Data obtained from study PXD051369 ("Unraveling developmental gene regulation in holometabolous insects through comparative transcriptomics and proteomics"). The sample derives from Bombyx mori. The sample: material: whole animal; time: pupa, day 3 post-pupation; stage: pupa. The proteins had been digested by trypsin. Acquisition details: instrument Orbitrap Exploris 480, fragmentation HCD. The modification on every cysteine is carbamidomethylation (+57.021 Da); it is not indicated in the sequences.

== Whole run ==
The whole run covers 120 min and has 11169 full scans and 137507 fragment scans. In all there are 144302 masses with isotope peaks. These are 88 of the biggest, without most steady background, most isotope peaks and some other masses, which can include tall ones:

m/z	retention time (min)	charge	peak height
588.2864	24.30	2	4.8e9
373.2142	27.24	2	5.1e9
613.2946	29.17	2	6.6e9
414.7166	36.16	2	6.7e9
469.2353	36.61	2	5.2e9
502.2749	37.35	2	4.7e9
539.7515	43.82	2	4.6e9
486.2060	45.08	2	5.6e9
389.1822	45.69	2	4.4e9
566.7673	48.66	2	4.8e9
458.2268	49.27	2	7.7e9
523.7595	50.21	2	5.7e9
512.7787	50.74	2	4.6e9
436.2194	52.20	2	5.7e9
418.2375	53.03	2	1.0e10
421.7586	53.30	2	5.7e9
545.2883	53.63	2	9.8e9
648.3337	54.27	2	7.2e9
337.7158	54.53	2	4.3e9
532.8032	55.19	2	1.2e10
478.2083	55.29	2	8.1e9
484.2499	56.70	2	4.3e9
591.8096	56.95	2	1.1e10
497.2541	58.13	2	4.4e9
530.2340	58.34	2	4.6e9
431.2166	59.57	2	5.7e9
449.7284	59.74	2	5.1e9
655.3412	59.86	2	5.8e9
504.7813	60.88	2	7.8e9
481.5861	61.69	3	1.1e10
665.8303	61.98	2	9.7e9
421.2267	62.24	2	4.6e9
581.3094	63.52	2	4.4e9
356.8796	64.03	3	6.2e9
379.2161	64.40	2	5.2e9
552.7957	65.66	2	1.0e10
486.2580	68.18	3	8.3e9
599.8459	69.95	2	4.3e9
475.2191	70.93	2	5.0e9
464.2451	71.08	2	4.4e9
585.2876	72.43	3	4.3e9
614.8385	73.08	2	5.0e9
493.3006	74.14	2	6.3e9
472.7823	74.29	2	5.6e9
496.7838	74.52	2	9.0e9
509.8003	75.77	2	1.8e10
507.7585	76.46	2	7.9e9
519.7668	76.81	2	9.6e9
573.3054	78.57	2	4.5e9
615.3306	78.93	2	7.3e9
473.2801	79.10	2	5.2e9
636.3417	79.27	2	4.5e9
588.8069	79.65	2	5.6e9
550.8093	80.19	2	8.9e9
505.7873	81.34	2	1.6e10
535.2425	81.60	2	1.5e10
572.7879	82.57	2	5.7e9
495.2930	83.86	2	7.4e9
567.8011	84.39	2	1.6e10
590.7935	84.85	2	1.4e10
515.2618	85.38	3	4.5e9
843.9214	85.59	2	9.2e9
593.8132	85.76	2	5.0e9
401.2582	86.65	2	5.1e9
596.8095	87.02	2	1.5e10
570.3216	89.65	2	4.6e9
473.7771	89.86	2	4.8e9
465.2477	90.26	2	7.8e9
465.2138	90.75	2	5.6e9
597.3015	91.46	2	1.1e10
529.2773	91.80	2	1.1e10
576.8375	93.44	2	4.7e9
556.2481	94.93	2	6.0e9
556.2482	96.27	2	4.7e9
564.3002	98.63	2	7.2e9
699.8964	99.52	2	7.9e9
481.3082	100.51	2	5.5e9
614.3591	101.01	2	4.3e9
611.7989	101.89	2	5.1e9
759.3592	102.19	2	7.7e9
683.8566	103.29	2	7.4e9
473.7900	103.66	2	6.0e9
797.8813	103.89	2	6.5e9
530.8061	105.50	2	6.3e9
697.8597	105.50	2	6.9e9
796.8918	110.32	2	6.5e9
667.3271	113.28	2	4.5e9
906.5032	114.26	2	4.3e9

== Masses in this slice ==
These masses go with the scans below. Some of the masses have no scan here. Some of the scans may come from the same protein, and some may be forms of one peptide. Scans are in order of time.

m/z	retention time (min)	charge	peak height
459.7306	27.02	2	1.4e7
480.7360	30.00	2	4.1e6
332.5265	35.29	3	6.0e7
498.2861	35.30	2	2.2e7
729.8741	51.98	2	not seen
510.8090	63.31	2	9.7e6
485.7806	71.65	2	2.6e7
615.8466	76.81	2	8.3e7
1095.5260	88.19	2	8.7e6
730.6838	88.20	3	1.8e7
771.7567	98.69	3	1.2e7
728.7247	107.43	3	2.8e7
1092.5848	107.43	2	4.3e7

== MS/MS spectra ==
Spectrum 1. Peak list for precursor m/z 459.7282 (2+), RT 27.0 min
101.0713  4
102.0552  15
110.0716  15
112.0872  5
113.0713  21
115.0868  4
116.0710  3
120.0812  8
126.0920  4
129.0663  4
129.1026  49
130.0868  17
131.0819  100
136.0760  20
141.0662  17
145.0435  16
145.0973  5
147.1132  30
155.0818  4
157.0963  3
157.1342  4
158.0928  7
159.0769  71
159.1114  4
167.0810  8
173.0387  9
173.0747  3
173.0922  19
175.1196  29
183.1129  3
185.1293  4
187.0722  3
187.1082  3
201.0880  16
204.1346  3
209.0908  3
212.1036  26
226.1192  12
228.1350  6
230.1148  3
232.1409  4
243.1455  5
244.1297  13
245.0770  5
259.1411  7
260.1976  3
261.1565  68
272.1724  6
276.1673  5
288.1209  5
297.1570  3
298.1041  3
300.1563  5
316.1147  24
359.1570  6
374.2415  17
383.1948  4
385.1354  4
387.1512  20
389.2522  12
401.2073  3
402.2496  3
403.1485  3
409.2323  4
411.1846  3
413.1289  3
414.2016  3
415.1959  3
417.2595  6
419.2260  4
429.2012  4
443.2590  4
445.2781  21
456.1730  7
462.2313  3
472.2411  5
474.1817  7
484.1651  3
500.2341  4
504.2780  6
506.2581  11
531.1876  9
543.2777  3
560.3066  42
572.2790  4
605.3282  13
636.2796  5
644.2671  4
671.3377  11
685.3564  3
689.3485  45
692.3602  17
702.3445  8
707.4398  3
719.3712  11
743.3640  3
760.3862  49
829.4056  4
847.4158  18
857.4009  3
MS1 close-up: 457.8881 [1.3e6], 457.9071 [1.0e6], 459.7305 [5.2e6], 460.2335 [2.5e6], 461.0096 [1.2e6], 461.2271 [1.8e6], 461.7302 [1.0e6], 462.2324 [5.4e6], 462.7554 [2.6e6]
Interpretation: ASAEDAINK [90%]
Protein: Tyrosine--tRNA ligase (A0A8R2M539)
Peak annotations: immonium E at 102.06, y1-H2O at 129.10, y1-NH3 at 130.09, a2 at 131.08, b2-H2O at 141.07, y1 at 147.11, int AI-CO at 157.13, b2 at 159.08, int AE-CO at 173.09, int AI at 185.13, int DA at 187.07, int AE at 201.09, b3-H2O at 212.10, int IN at 228.14, b3 at 230.11, y2-H2O at 243.15, y2-NH3 at 244.13, int ED at 245.08, y2 at 261.16, int SAE at 288.12, int AED-H2O at 298.10, int DAI at 300.16, int AED at 316.11, b4 at 359.16, y3 at 374.24, int AEDA at 387.15, int SAED at 403.15, int DAIN at 414.20, int EDAI at 429.20, y4 at 445.28, b5-H2O at 456.17, b5 at 474.18, y5-NH3 at 543.28, y5 at 560.31, y6-H2O at 671.34, y6 at 689.35, y7-NH3 at 743.36, y7 at 760.39, y8-H2O at 829.41, y8 at 847.42

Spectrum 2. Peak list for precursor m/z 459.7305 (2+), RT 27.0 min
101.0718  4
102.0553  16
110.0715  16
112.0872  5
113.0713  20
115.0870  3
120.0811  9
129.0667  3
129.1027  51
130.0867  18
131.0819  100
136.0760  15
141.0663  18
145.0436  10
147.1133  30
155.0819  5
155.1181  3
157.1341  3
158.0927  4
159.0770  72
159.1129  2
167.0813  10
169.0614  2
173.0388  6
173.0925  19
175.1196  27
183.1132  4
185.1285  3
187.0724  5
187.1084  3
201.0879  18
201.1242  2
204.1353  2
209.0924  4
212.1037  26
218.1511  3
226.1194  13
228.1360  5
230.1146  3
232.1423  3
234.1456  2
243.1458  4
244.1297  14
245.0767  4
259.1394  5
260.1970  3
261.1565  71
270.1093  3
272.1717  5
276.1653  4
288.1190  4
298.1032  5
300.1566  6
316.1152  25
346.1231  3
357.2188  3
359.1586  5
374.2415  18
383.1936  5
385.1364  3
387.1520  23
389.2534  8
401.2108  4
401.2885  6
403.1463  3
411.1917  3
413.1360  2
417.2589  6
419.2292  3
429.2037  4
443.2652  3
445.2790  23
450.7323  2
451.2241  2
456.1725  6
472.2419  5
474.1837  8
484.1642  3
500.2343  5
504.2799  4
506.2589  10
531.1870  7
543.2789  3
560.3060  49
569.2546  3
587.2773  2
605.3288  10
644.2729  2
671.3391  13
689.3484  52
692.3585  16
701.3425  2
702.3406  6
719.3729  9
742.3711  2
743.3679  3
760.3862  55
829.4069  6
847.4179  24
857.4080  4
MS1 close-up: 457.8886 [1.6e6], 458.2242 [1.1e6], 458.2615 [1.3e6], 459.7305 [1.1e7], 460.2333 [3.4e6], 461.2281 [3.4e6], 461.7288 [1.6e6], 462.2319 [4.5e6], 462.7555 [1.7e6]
The same precursor as scan 1 and at about the same time. Recurring here: scan 1's y1, y2, y3, y4, y5, y6, y7 and y8.
Interpretation: ASAEDAINK [99%]
Protein: Tyrosine--tRNA ligase (A0A8R2M539)
Peak annotations: immonium E at 102.06, y1-H2O at 129.10, y1-NH3 at 130.09, a2 at 131.08, b2-H2O at 141.07, y1 at 147.11, int AI-CO at 157.13, b2 at 159.08, int AE-CO at 173.09, int AI at 185.13, int DA at 187.07, int AE at 201.09, b3-H2O at 212.10, int IN at 228.14, b3 at 230.11, y2-H2O at 243.15, y2-NH3 at 244.13, int ED at 245.08, y2 at 261.16, int SAE-H2O at 270.11, int SAE at 288.12, int AED-H2O at 298.10, int DAI at 300.16, int AED at 316.12, y3-NH3 at 357.22, b4 at 359.16, y3 at 374.24, int AEDA at 387.15, int SAED at 403.15, y4 at 445.28, b5-H2O at 456.17, b5 at 474.18, y5-NH3 at 543.28, y5 at 560.31, y6-H2O at 671.34, y6 at 689.35, y7-H2O at 742.37, y7 at 760.39, y8-H2O at 829.41, y8 at 847.42

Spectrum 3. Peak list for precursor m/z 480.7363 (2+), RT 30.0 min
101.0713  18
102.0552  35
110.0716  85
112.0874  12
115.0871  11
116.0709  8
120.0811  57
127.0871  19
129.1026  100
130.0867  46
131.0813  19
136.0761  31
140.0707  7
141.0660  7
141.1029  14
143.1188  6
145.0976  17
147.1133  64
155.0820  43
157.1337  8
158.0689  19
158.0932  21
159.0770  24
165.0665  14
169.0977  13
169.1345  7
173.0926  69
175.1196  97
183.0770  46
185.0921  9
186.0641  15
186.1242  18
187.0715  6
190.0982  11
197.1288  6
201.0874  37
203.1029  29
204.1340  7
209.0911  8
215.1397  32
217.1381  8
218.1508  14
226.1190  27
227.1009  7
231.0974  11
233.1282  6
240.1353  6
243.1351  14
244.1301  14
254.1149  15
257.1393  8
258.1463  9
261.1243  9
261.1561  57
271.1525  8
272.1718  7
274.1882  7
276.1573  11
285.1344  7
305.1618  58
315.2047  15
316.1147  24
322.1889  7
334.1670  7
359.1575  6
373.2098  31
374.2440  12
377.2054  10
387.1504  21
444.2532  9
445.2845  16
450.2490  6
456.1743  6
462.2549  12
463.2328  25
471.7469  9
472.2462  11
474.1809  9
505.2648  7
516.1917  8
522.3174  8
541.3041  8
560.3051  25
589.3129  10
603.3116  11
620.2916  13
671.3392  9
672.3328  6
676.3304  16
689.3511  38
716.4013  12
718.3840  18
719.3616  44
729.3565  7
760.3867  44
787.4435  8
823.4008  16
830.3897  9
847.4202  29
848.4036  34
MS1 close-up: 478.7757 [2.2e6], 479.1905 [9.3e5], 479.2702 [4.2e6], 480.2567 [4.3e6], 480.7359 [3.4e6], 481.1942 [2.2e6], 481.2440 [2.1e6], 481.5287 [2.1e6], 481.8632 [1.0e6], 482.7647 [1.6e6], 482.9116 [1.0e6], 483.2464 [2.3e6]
Relative to scan 2, this peptide measures about 42.01 Da heavier. Recurring here: that scan's y1, y2, y3, y4, y5, y6, y7 and y8. Moved by the same mass: scan 2's b2 to 201.09, b5 to 516.19.
Interpretation: (ac)-ASAEDAINK [85%]
Protein: Tyrosine--tRNA ligase (A0A8R2M539)
Peak annotations: immonium E at 102.06, y1-H2O at 129.10, y1-NH3 at 130.09, y1 at 147.11, a2 at 173.09, b2-H2O at 183.08, b2 at 201.09, a3 at 244.13, b3-H2O at 254.11, y2 at 261.16, int AED at 316.11, y3 at 374.24, int AEDA at 387.15, y4 at 445.28, b5 at 516.19, y5 at 560.31, y6-H2O at 671.34, y6 at 689.35, y7 at 760.39, y8-NH3 at 830.39, y8 at 847.42

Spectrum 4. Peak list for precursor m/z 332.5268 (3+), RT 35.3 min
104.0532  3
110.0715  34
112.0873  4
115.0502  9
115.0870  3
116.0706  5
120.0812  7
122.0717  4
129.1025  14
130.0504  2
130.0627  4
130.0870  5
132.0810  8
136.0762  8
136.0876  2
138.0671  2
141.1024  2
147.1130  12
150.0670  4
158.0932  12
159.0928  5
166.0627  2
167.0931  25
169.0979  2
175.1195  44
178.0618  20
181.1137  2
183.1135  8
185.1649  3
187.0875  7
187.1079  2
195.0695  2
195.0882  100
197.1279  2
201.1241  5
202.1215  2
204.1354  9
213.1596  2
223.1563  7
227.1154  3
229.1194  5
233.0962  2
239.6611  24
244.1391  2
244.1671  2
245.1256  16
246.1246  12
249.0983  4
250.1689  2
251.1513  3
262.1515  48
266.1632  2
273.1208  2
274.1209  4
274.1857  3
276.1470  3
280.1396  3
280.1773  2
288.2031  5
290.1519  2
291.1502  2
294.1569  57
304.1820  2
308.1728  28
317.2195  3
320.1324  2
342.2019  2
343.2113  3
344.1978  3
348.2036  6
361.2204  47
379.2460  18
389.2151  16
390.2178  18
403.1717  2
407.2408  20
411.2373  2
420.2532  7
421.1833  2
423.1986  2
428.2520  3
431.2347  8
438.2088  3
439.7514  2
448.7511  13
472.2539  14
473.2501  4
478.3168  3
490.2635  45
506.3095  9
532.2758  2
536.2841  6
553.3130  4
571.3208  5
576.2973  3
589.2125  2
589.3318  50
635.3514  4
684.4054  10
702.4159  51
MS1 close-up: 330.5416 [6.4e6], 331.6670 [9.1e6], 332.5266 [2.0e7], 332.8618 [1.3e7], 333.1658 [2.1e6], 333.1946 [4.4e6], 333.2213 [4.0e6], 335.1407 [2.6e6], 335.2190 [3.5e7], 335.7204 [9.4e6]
Interpretation: VGHIVEVSR [99%]
Protein: Tyrosine--tRNA ligase (A0A8R2M539)
Peak annotations: immonium H at 110.07, immonium R-NH3 at 112.09, a2 at 129.10, y1-NH3 at 158.09, int GH-CO at 167.09, int VS-H2O at 169.10, y1 at 175.12, y3++ at 181.11, int IV-CO at 185.16, int VS at 187.11, int GH at 195.09, int VE-CO at 201.12, int IV at 213.16, int HI-CO at 223.16, int VE at 229.12, y2-H2O at 244.14, y2-NH3 at 245.13, int HI at 251.15, y2 at 262.15, a3 at 266.16, b3-H2O at 276.15, b3 at 294.16, int GHI at 308.17, int IVE at 342.20, y3-H2O at 343.21, y3-NH3 at 344.20, y3 at 361.22, a4 at 379.25, b4 at 407.24, y8-H2O++ at 439.75, y8++ at 448.75, y4-H2O at 472.25, a5 at 478.32, y4 at 490.26, b5 at 506.31, y5-H2O at 571.32, y5 at 589.33, b6 at 635.35, y6-H2O at 684.41, y6 at 702.42

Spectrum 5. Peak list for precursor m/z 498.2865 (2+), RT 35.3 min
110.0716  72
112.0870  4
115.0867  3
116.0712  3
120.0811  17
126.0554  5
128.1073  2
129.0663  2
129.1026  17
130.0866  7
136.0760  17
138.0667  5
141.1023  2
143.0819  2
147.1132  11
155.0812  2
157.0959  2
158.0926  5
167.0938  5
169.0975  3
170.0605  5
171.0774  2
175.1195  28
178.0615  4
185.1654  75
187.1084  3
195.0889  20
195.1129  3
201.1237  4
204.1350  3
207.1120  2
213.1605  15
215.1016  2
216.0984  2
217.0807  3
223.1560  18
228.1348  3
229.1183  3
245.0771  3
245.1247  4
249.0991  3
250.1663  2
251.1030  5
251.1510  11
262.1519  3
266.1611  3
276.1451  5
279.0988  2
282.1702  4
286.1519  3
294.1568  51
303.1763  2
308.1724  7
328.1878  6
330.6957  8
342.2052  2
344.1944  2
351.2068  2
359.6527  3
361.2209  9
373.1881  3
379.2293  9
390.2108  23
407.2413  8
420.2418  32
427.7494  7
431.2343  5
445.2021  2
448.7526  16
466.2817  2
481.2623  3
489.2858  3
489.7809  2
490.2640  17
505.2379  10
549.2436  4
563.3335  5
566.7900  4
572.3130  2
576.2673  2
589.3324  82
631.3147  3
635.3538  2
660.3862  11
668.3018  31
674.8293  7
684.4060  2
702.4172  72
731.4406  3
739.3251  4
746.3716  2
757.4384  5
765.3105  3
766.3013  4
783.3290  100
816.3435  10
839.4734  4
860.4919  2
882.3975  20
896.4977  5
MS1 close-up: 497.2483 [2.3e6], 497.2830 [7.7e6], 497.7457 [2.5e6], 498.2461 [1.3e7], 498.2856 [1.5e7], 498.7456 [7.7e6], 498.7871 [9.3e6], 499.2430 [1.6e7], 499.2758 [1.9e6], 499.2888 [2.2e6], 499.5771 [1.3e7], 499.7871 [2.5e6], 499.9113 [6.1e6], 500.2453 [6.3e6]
The same neutral mass as scan 4, at another charge and at about the same time. The peaks in common include scan 4's b6, y1, y2, y3, y4, y5, y6 and y8++.
Interpretation: VGHIVEVSR [99%]
Protein: Tyrosine--tRNA ligase (A0A8R2M539)
Peak annotations: immonium H at 110.07, immonium R-NH3 at 112.09, a2 at 129.10, b2 at 157.10, y1-NH3 at 158.09, int GH-CO at 167.09, int VS-H2O at 169.10, y1 at 175.12, int IV-CO at 185.17, int VS at 187.11, int GH at 195.09, int VE-CO at 201.12, int IV at 213.16, int HI-CO at 223.16, int VE at 229.12, y2-NH3 at 245.12, int HI at 251.15, y2 at 262.15, a3 at 266.16, b3-H2O at 276.15, b3 at 294.16, int GHI at 308.17, int VEV at 328.19, int IVE at 342.21, y3-NH3 at 344.19, y3 at 361.22, b4 at 407.24, y7++ at 420.24, y8++ at 448.75, prec-H2O++ at 489.29, y4 at 490.26, y5 at 589.33, b6 at 635.35, y6-H2O at 684.41, y6 at 702.42, y7 at 839.47, y8 at 896.50

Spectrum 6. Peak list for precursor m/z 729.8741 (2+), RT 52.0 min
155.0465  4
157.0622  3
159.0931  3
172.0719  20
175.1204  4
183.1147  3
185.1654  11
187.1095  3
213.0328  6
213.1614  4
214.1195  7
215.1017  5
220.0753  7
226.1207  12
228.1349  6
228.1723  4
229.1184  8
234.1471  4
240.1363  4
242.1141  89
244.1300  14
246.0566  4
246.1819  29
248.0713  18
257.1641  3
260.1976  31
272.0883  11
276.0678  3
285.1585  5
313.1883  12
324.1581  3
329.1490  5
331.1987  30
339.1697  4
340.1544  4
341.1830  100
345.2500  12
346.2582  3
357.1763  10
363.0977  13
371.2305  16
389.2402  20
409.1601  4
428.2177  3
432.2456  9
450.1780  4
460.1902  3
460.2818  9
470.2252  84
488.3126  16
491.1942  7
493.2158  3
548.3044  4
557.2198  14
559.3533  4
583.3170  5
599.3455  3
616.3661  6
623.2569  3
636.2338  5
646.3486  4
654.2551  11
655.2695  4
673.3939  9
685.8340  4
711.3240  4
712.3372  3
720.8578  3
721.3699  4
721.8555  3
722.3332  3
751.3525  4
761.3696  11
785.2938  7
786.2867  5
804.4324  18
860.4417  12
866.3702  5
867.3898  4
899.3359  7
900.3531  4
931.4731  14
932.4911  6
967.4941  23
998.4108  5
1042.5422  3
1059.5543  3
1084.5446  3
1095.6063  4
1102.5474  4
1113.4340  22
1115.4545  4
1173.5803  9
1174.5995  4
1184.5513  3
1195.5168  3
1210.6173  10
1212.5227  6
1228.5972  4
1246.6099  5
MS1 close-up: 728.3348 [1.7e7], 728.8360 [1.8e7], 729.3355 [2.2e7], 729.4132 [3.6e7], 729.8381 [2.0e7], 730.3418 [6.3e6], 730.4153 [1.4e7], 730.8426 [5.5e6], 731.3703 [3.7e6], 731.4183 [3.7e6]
Interpretation: GNINQAVDDVTPSK selected as M+1 [90%]
Protein: Tyrosine--tRNA ligase (A0A8R2M539)
Peak annotations: b2-NH3 at 155.05, b2 at 172.07, y2 at 234.15, a3 at 257.16, b3 at 285.16, y3-H2O at 313.19, y3 at 331.20, y4 at 432.25, y6 at 646.35, prec-NH3++ at 720.86, y7 at 761.37, y8 at 860.44, y9 at 931.47, y11 at 1173.58

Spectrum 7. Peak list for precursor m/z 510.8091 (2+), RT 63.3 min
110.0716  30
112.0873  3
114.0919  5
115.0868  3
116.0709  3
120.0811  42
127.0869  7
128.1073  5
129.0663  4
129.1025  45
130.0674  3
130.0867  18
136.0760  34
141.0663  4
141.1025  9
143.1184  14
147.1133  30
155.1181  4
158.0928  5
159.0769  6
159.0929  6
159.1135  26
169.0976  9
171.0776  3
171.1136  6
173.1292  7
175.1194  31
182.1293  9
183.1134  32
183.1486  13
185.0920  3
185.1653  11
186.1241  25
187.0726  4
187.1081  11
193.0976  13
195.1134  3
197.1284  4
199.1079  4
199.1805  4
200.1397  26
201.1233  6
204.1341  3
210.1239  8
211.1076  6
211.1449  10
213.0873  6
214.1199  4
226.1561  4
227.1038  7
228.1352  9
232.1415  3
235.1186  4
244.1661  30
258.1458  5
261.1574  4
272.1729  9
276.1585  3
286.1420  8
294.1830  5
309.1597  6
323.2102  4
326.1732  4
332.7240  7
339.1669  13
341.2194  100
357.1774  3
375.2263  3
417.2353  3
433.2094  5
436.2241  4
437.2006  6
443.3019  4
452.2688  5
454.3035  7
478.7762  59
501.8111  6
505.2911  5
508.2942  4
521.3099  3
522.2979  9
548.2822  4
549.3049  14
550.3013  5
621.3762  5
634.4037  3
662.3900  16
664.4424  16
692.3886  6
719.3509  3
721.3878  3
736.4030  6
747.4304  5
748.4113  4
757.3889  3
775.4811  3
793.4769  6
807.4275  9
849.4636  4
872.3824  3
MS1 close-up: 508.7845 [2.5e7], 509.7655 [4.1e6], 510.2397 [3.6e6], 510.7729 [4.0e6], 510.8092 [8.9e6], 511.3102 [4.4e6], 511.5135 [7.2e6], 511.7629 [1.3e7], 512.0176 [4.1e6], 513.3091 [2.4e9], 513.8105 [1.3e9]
Interpretation: QVEPLLPPK [99%]
Protein: Tyrosine--tRNA ligase (A0A8R2M539)
Peak annotations: y1-H2O at 129.10, y1-NH3 at 130.09, y1 at 147.11, a2 at 200.14, b2-H2O at 210.12, b2-NH3 at 211.11, y2-H2O at 226.16, b2 at 228.14, y2 at 244.17, y3-H2O at 323.21, int VEP at 326.17, y6++ at 332.72, b3-H2O at 339.17, y3 at 341.22, b3 at 357.18, b4-H2O at 436.22, b4-NH3 at 437.20, y4 at 454.30, b5-H2O at 549.30, b6-H2O at 662.39, y6 at 664.44, y7 at 793.48

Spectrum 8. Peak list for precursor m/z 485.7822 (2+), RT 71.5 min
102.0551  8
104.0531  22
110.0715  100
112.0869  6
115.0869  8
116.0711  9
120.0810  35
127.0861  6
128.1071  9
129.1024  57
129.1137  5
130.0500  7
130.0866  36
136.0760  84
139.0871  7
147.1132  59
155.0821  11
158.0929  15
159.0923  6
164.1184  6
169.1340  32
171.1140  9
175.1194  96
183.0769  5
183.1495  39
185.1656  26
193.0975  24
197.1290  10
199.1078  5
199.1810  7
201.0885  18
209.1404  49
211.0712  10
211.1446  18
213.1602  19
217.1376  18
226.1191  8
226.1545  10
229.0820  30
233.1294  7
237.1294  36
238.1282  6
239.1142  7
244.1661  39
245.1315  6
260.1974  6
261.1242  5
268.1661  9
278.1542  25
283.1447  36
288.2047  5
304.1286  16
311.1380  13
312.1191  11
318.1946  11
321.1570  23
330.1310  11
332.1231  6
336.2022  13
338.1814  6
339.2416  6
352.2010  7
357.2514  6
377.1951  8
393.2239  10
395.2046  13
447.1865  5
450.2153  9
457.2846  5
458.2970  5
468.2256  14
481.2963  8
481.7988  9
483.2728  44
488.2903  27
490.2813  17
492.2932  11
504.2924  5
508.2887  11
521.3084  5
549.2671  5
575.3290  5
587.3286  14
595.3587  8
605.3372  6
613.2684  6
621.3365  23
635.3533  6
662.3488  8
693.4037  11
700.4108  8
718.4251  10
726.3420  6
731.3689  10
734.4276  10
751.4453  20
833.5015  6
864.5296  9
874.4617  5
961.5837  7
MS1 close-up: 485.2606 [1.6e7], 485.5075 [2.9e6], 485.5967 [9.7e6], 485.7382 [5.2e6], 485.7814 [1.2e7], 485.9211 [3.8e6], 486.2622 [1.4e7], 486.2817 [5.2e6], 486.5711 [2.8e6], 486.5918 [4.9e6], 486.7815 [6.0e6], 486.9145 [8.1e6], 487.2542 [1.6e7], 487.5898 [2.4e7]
Interpretation: HVVFPLMK [99%]
Protein: Tyrosine--tRNA ligase (A0A8R2M539)
Peak annotations: immonium M at 104.05, immonium H at 110.07, immonium F at 120.08, y1-H2O at 129.10, y1-NH3 at 130.09, y1 at 147.11, a2 at 209.14, y2-NH3 at 261.12, y2 at 278.15, b3-H2O at 318.19, b3 at 336.20, int VFPL at 457.28, b4 at 483.27, y4 at 488.29, y5 at 635.35, b6 at 693.40, y6 at 734.43, y7 at 833.50

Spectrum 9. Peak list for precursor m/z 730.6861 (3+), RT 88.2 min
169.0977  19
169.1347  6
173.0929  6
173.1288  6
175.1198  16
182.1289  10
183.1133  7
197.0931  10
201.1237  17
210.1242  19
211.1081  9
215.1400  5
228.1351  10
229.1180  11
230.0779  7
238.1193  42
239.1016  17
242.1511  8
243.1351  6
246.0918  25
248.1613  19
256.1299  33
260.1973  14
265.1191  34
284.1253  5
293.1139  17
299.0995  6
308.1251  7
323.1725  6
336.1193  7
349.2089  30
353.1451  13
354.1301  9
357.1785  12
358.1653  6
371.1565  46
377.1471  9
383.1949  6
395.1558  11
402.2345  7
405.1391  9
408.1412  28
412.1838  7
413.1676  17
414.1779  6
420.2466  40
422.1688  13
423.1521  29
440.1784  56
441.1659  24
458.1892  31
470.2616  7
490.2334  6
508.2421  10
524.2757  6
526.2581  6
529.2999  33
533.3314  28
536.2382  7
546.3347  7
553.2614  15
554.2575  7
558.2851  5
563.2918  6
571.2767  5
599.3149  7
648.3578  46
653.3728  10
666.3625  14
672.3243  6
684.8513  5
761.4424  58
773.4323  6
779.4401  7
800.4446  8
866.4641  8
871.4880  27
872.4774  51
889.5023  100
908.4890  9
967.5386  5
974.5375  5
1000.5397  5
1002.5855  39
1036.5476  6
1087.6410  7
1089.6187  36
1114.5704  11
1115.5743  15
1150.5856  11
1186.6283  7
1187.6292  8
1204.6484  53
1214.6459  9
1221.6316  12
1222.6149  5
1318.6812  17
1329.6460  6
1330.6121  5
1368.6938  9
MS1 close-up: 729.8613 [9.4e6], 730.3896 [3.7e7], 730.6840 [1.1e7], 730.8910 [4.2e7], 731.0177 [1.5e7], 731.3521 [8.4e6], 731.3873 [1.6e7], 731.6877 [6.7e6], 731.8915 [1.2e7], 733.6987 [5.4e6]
Interpretation: YEDLETAFANQEIHPGDLK [99%]
Protein: Tyrosine--tRNA ligase (A0A8R2M539)
Peak annotations: y2 at 260.20, a2 at 265.12, b2 at 293.11, b3 at 408.14, y5 at 529.30, y6 at 666.36, y12++ at 684.85, y7-H2O at 761.44, y7 at 779.44, y8 at 908.49, y9 at 1036.55, y10 at 1150.59, y11 at 1221.63, y12 at 1368.69

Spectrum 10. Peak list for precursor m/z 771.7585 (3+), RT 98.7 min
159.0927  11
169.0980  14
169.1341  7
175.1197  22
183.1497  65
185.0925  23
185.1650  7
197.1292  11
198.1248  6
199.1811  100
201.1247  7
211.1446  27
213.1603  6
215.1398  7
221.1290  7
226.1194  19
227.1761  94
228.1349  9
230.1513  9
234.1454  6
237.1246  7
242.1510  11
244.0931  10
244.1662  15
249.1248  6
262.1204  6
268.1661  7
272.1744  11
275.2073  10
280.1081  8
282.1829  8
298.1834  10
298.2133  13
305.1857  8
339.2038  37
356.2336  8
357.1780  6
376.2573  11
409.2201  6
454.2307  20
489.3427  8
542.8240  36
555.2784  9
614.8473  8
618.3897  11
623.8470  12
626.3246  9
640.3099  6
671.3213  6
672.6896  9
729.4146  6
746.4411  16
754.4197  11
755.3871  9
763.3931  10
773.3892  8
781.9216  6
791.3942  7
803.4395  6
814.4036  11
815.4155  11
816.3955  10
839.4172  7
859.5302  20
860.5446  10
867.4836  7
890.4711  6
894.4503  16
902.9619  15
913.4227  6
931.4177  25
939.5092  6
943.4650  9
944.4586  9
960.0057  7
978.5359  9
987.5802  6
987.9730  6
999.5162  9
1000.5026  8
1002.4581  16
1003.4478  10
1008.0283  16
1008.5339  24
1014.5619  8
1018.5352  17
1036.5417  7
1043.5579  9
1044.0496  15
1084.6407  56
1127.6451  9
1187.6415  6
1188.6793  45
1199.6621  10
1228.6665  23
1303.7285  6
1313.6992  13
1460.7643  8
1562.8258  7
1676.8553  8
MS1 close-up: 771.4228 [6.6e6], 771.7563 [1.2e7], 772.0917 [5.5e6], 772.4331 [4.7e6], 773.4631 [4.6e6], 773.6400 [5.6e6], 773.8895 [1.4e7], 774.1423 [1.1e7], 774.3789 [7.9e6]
Interpretation: LLAPIQDTFNDPQLQELTKK selected as M+1 [99%]
Protein: Tyrosine--tRNA ligase (A0A8R2M539)
Peak annotations: a2 at 199.18, b2 at 227.18, y2 at 275.21, int LAP at 282.18, b3 at 298.21, int PIQ at 339.20, int IQD at 357.18, y3 at 376.26, int PIQD at 454.23, y4 at 489.34, y9++ at 542.82, int PIQDT at 555.28, y5 at 618.39, y6-NH3 at 729.41, y6 at 746.44, y7 at 859.53, y15-NH3++ at 894.45, y15++ at 902.96, y8 at 987.58, y17-NH3++ at 999.52, y17++ at 1008.03, y17++ iso1 at 1008.53, y18++ at 1043.56, y9 at 1084.64, y10 at 1199.66, y11 at 1313.70, y12 at 1460.76, y14 at 1676.86

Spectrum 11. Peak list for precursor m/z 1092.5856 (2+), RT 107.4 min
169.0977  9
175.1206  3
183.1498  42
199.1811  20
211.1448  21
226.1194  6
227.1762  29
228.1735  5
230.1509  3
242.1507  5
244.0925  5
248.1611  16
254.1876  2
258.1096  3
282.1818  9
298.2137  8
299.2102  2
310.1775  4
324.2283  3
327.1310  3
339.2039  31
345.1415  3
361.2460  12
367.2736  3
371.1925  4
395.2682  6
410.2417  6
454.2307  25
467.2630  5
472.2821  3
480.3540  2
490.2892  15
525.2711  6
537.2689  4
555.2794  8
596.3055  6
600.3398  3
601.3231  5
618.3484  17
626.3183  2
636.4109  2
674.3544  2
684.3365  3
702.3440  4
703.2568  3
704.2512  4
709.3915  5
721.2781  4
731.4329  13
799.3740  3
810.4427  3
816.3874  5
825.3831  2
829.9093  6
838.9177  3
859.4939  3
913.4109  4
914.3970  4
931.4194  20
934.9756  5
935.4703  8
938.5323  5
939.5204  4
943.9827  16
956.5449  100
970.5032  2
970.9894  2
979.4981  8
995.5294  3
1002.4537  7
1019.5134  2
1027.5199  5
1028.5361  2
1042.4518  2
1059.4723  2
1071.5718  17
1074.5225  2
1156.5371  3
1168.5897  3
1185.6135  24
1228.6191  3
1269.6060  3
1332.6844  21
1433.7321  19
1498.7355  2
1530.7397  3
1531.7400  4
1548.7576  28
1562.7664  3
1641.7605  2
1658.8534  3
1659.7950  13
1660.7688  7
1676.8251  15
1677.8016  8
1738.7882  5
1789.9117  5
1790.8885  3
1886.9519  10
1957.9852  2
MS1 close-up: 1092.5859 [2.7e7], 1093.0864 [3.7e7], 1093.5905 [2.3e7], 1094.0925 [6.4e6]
Interpretation: LLAPIQDTFNDPQLQELTK [99%]
Protein: Tyrosine--tRNA ligase (A0A8R2M539)
Peak annotations: int AP at 169.10, int PI-CO at 183.15, a2 at 199.18, int PI at 211.14, int PQ at 226.12, b2 at 227.18, y2-H2O at 230.15, int IQ at 242.15, int QD at 244.09, y2 at 248.16, int QE at 258.11, int LAP at 282.18, b3 at 298.21, int NDP at 327.13, int PIQ at 339.20, int QDT at 345.14, y3 at 361.25, a4 at 367.27, int LQE at 371.19, b4 at 395.27, int APIQ at 410.24, int PIQD at 454.23, int PQLQ at 467.26, y4-H2O at 472.28, y4 at 490.29, int PIQDT at 555.28, int PQLQE at 596.31, y5-H2O at 600.34, y5-NH3 at 601.32, y5 at 618.35, b6 at 636.41, int PIQDTF at 702.34, int PQLQEL at 709.39, y6 at 731.43, y14-H2O++ at 829.91, y14++ at 838.92, y7 at 859.49, y16-H2O++ at 934.98, y16-NH3++ at 935.47, y8-H2O at 938.53, y8-NH3 at 939.52, y16++ at 943.98, y8 at 956.54, y17-H2O++ at 970.50, y17-NH3++ at 970.99, y17++ at 979.50, y9 at 1071.57, y10-NH3 at 1168.59, y10 at 1185.61, b11 at 1228.62, y11 at 1332.68, y12 at 1433.73, y13-H2O at 1530.74, y13-NH3 at 1531.74, y13 at 1548.76, y14-NH3 at 1659.80, y14 at 1676.83, y15 at 1789.91, y16 at 1886.95, y17 at 1957.99

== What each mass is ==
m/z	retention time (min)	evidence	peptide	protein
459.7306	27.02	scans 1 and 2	ASAEDAINK	Tyrosine--tRNA ligase (A0A8R2M539)
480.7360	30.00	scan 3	(ac)-ASAEDAINK	Tyrosine--tRNA ligase (A0A8R2M539)
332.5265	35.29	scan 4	VGHIVEVSR	Tyrosine--tRNA ligase (A0A8R2M539)
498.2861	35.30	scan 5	VGHIVEVSR	Tyrosine--tRNA ligase (A0A8R2M539)
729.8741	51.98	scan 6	GNINQAVDDVTPSK selected as M+1	Tyrosine--tRNA ligase (A0A8R2M539)
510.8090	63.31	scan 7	QVEPLLPPK	Tyrosine--tRNA ligase (A0A8R2M539)
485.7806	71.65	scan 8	HVVFPLMK	Tyrosine--tRNA ligase (A0A8R2M539)
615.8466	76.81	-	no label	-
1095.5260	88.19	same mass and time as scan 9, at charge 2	YEDLETAFANQEIHPGDLK	Tyrosine--tRNA ligase (A0A8R2M539)
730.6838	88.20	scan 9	YEDLETAFANQEIHPGDLK	Tyrosine--tRNA ligase (A0A8R2M539)
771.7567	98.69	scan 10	LLAPIQDTFNDPQLQELTKK selected as M+1	Tyrosine--tRNA ligase (A0A8R2M539)
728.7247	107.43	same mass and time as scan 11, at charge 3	LLAPIQDTFNDPQLQELTK	Tyrosine--tRNA ligase (A0A8R2M539)
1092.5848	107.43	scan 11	LLAPIQDTFNDPQLQELTK	Tyrosine--tRNA ligase (A0A8R2M539)

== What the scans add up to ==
- Scans 1, 2, 3, 4, 5, 6, 7, 8, 9, 10 and 11: 8 peptides of Tyrosine--tRNA ligase (A0A8R2M539). These scans cover residues 263-270, 292-339, 349-362, 367-375 and 445-453 of its 524 residues.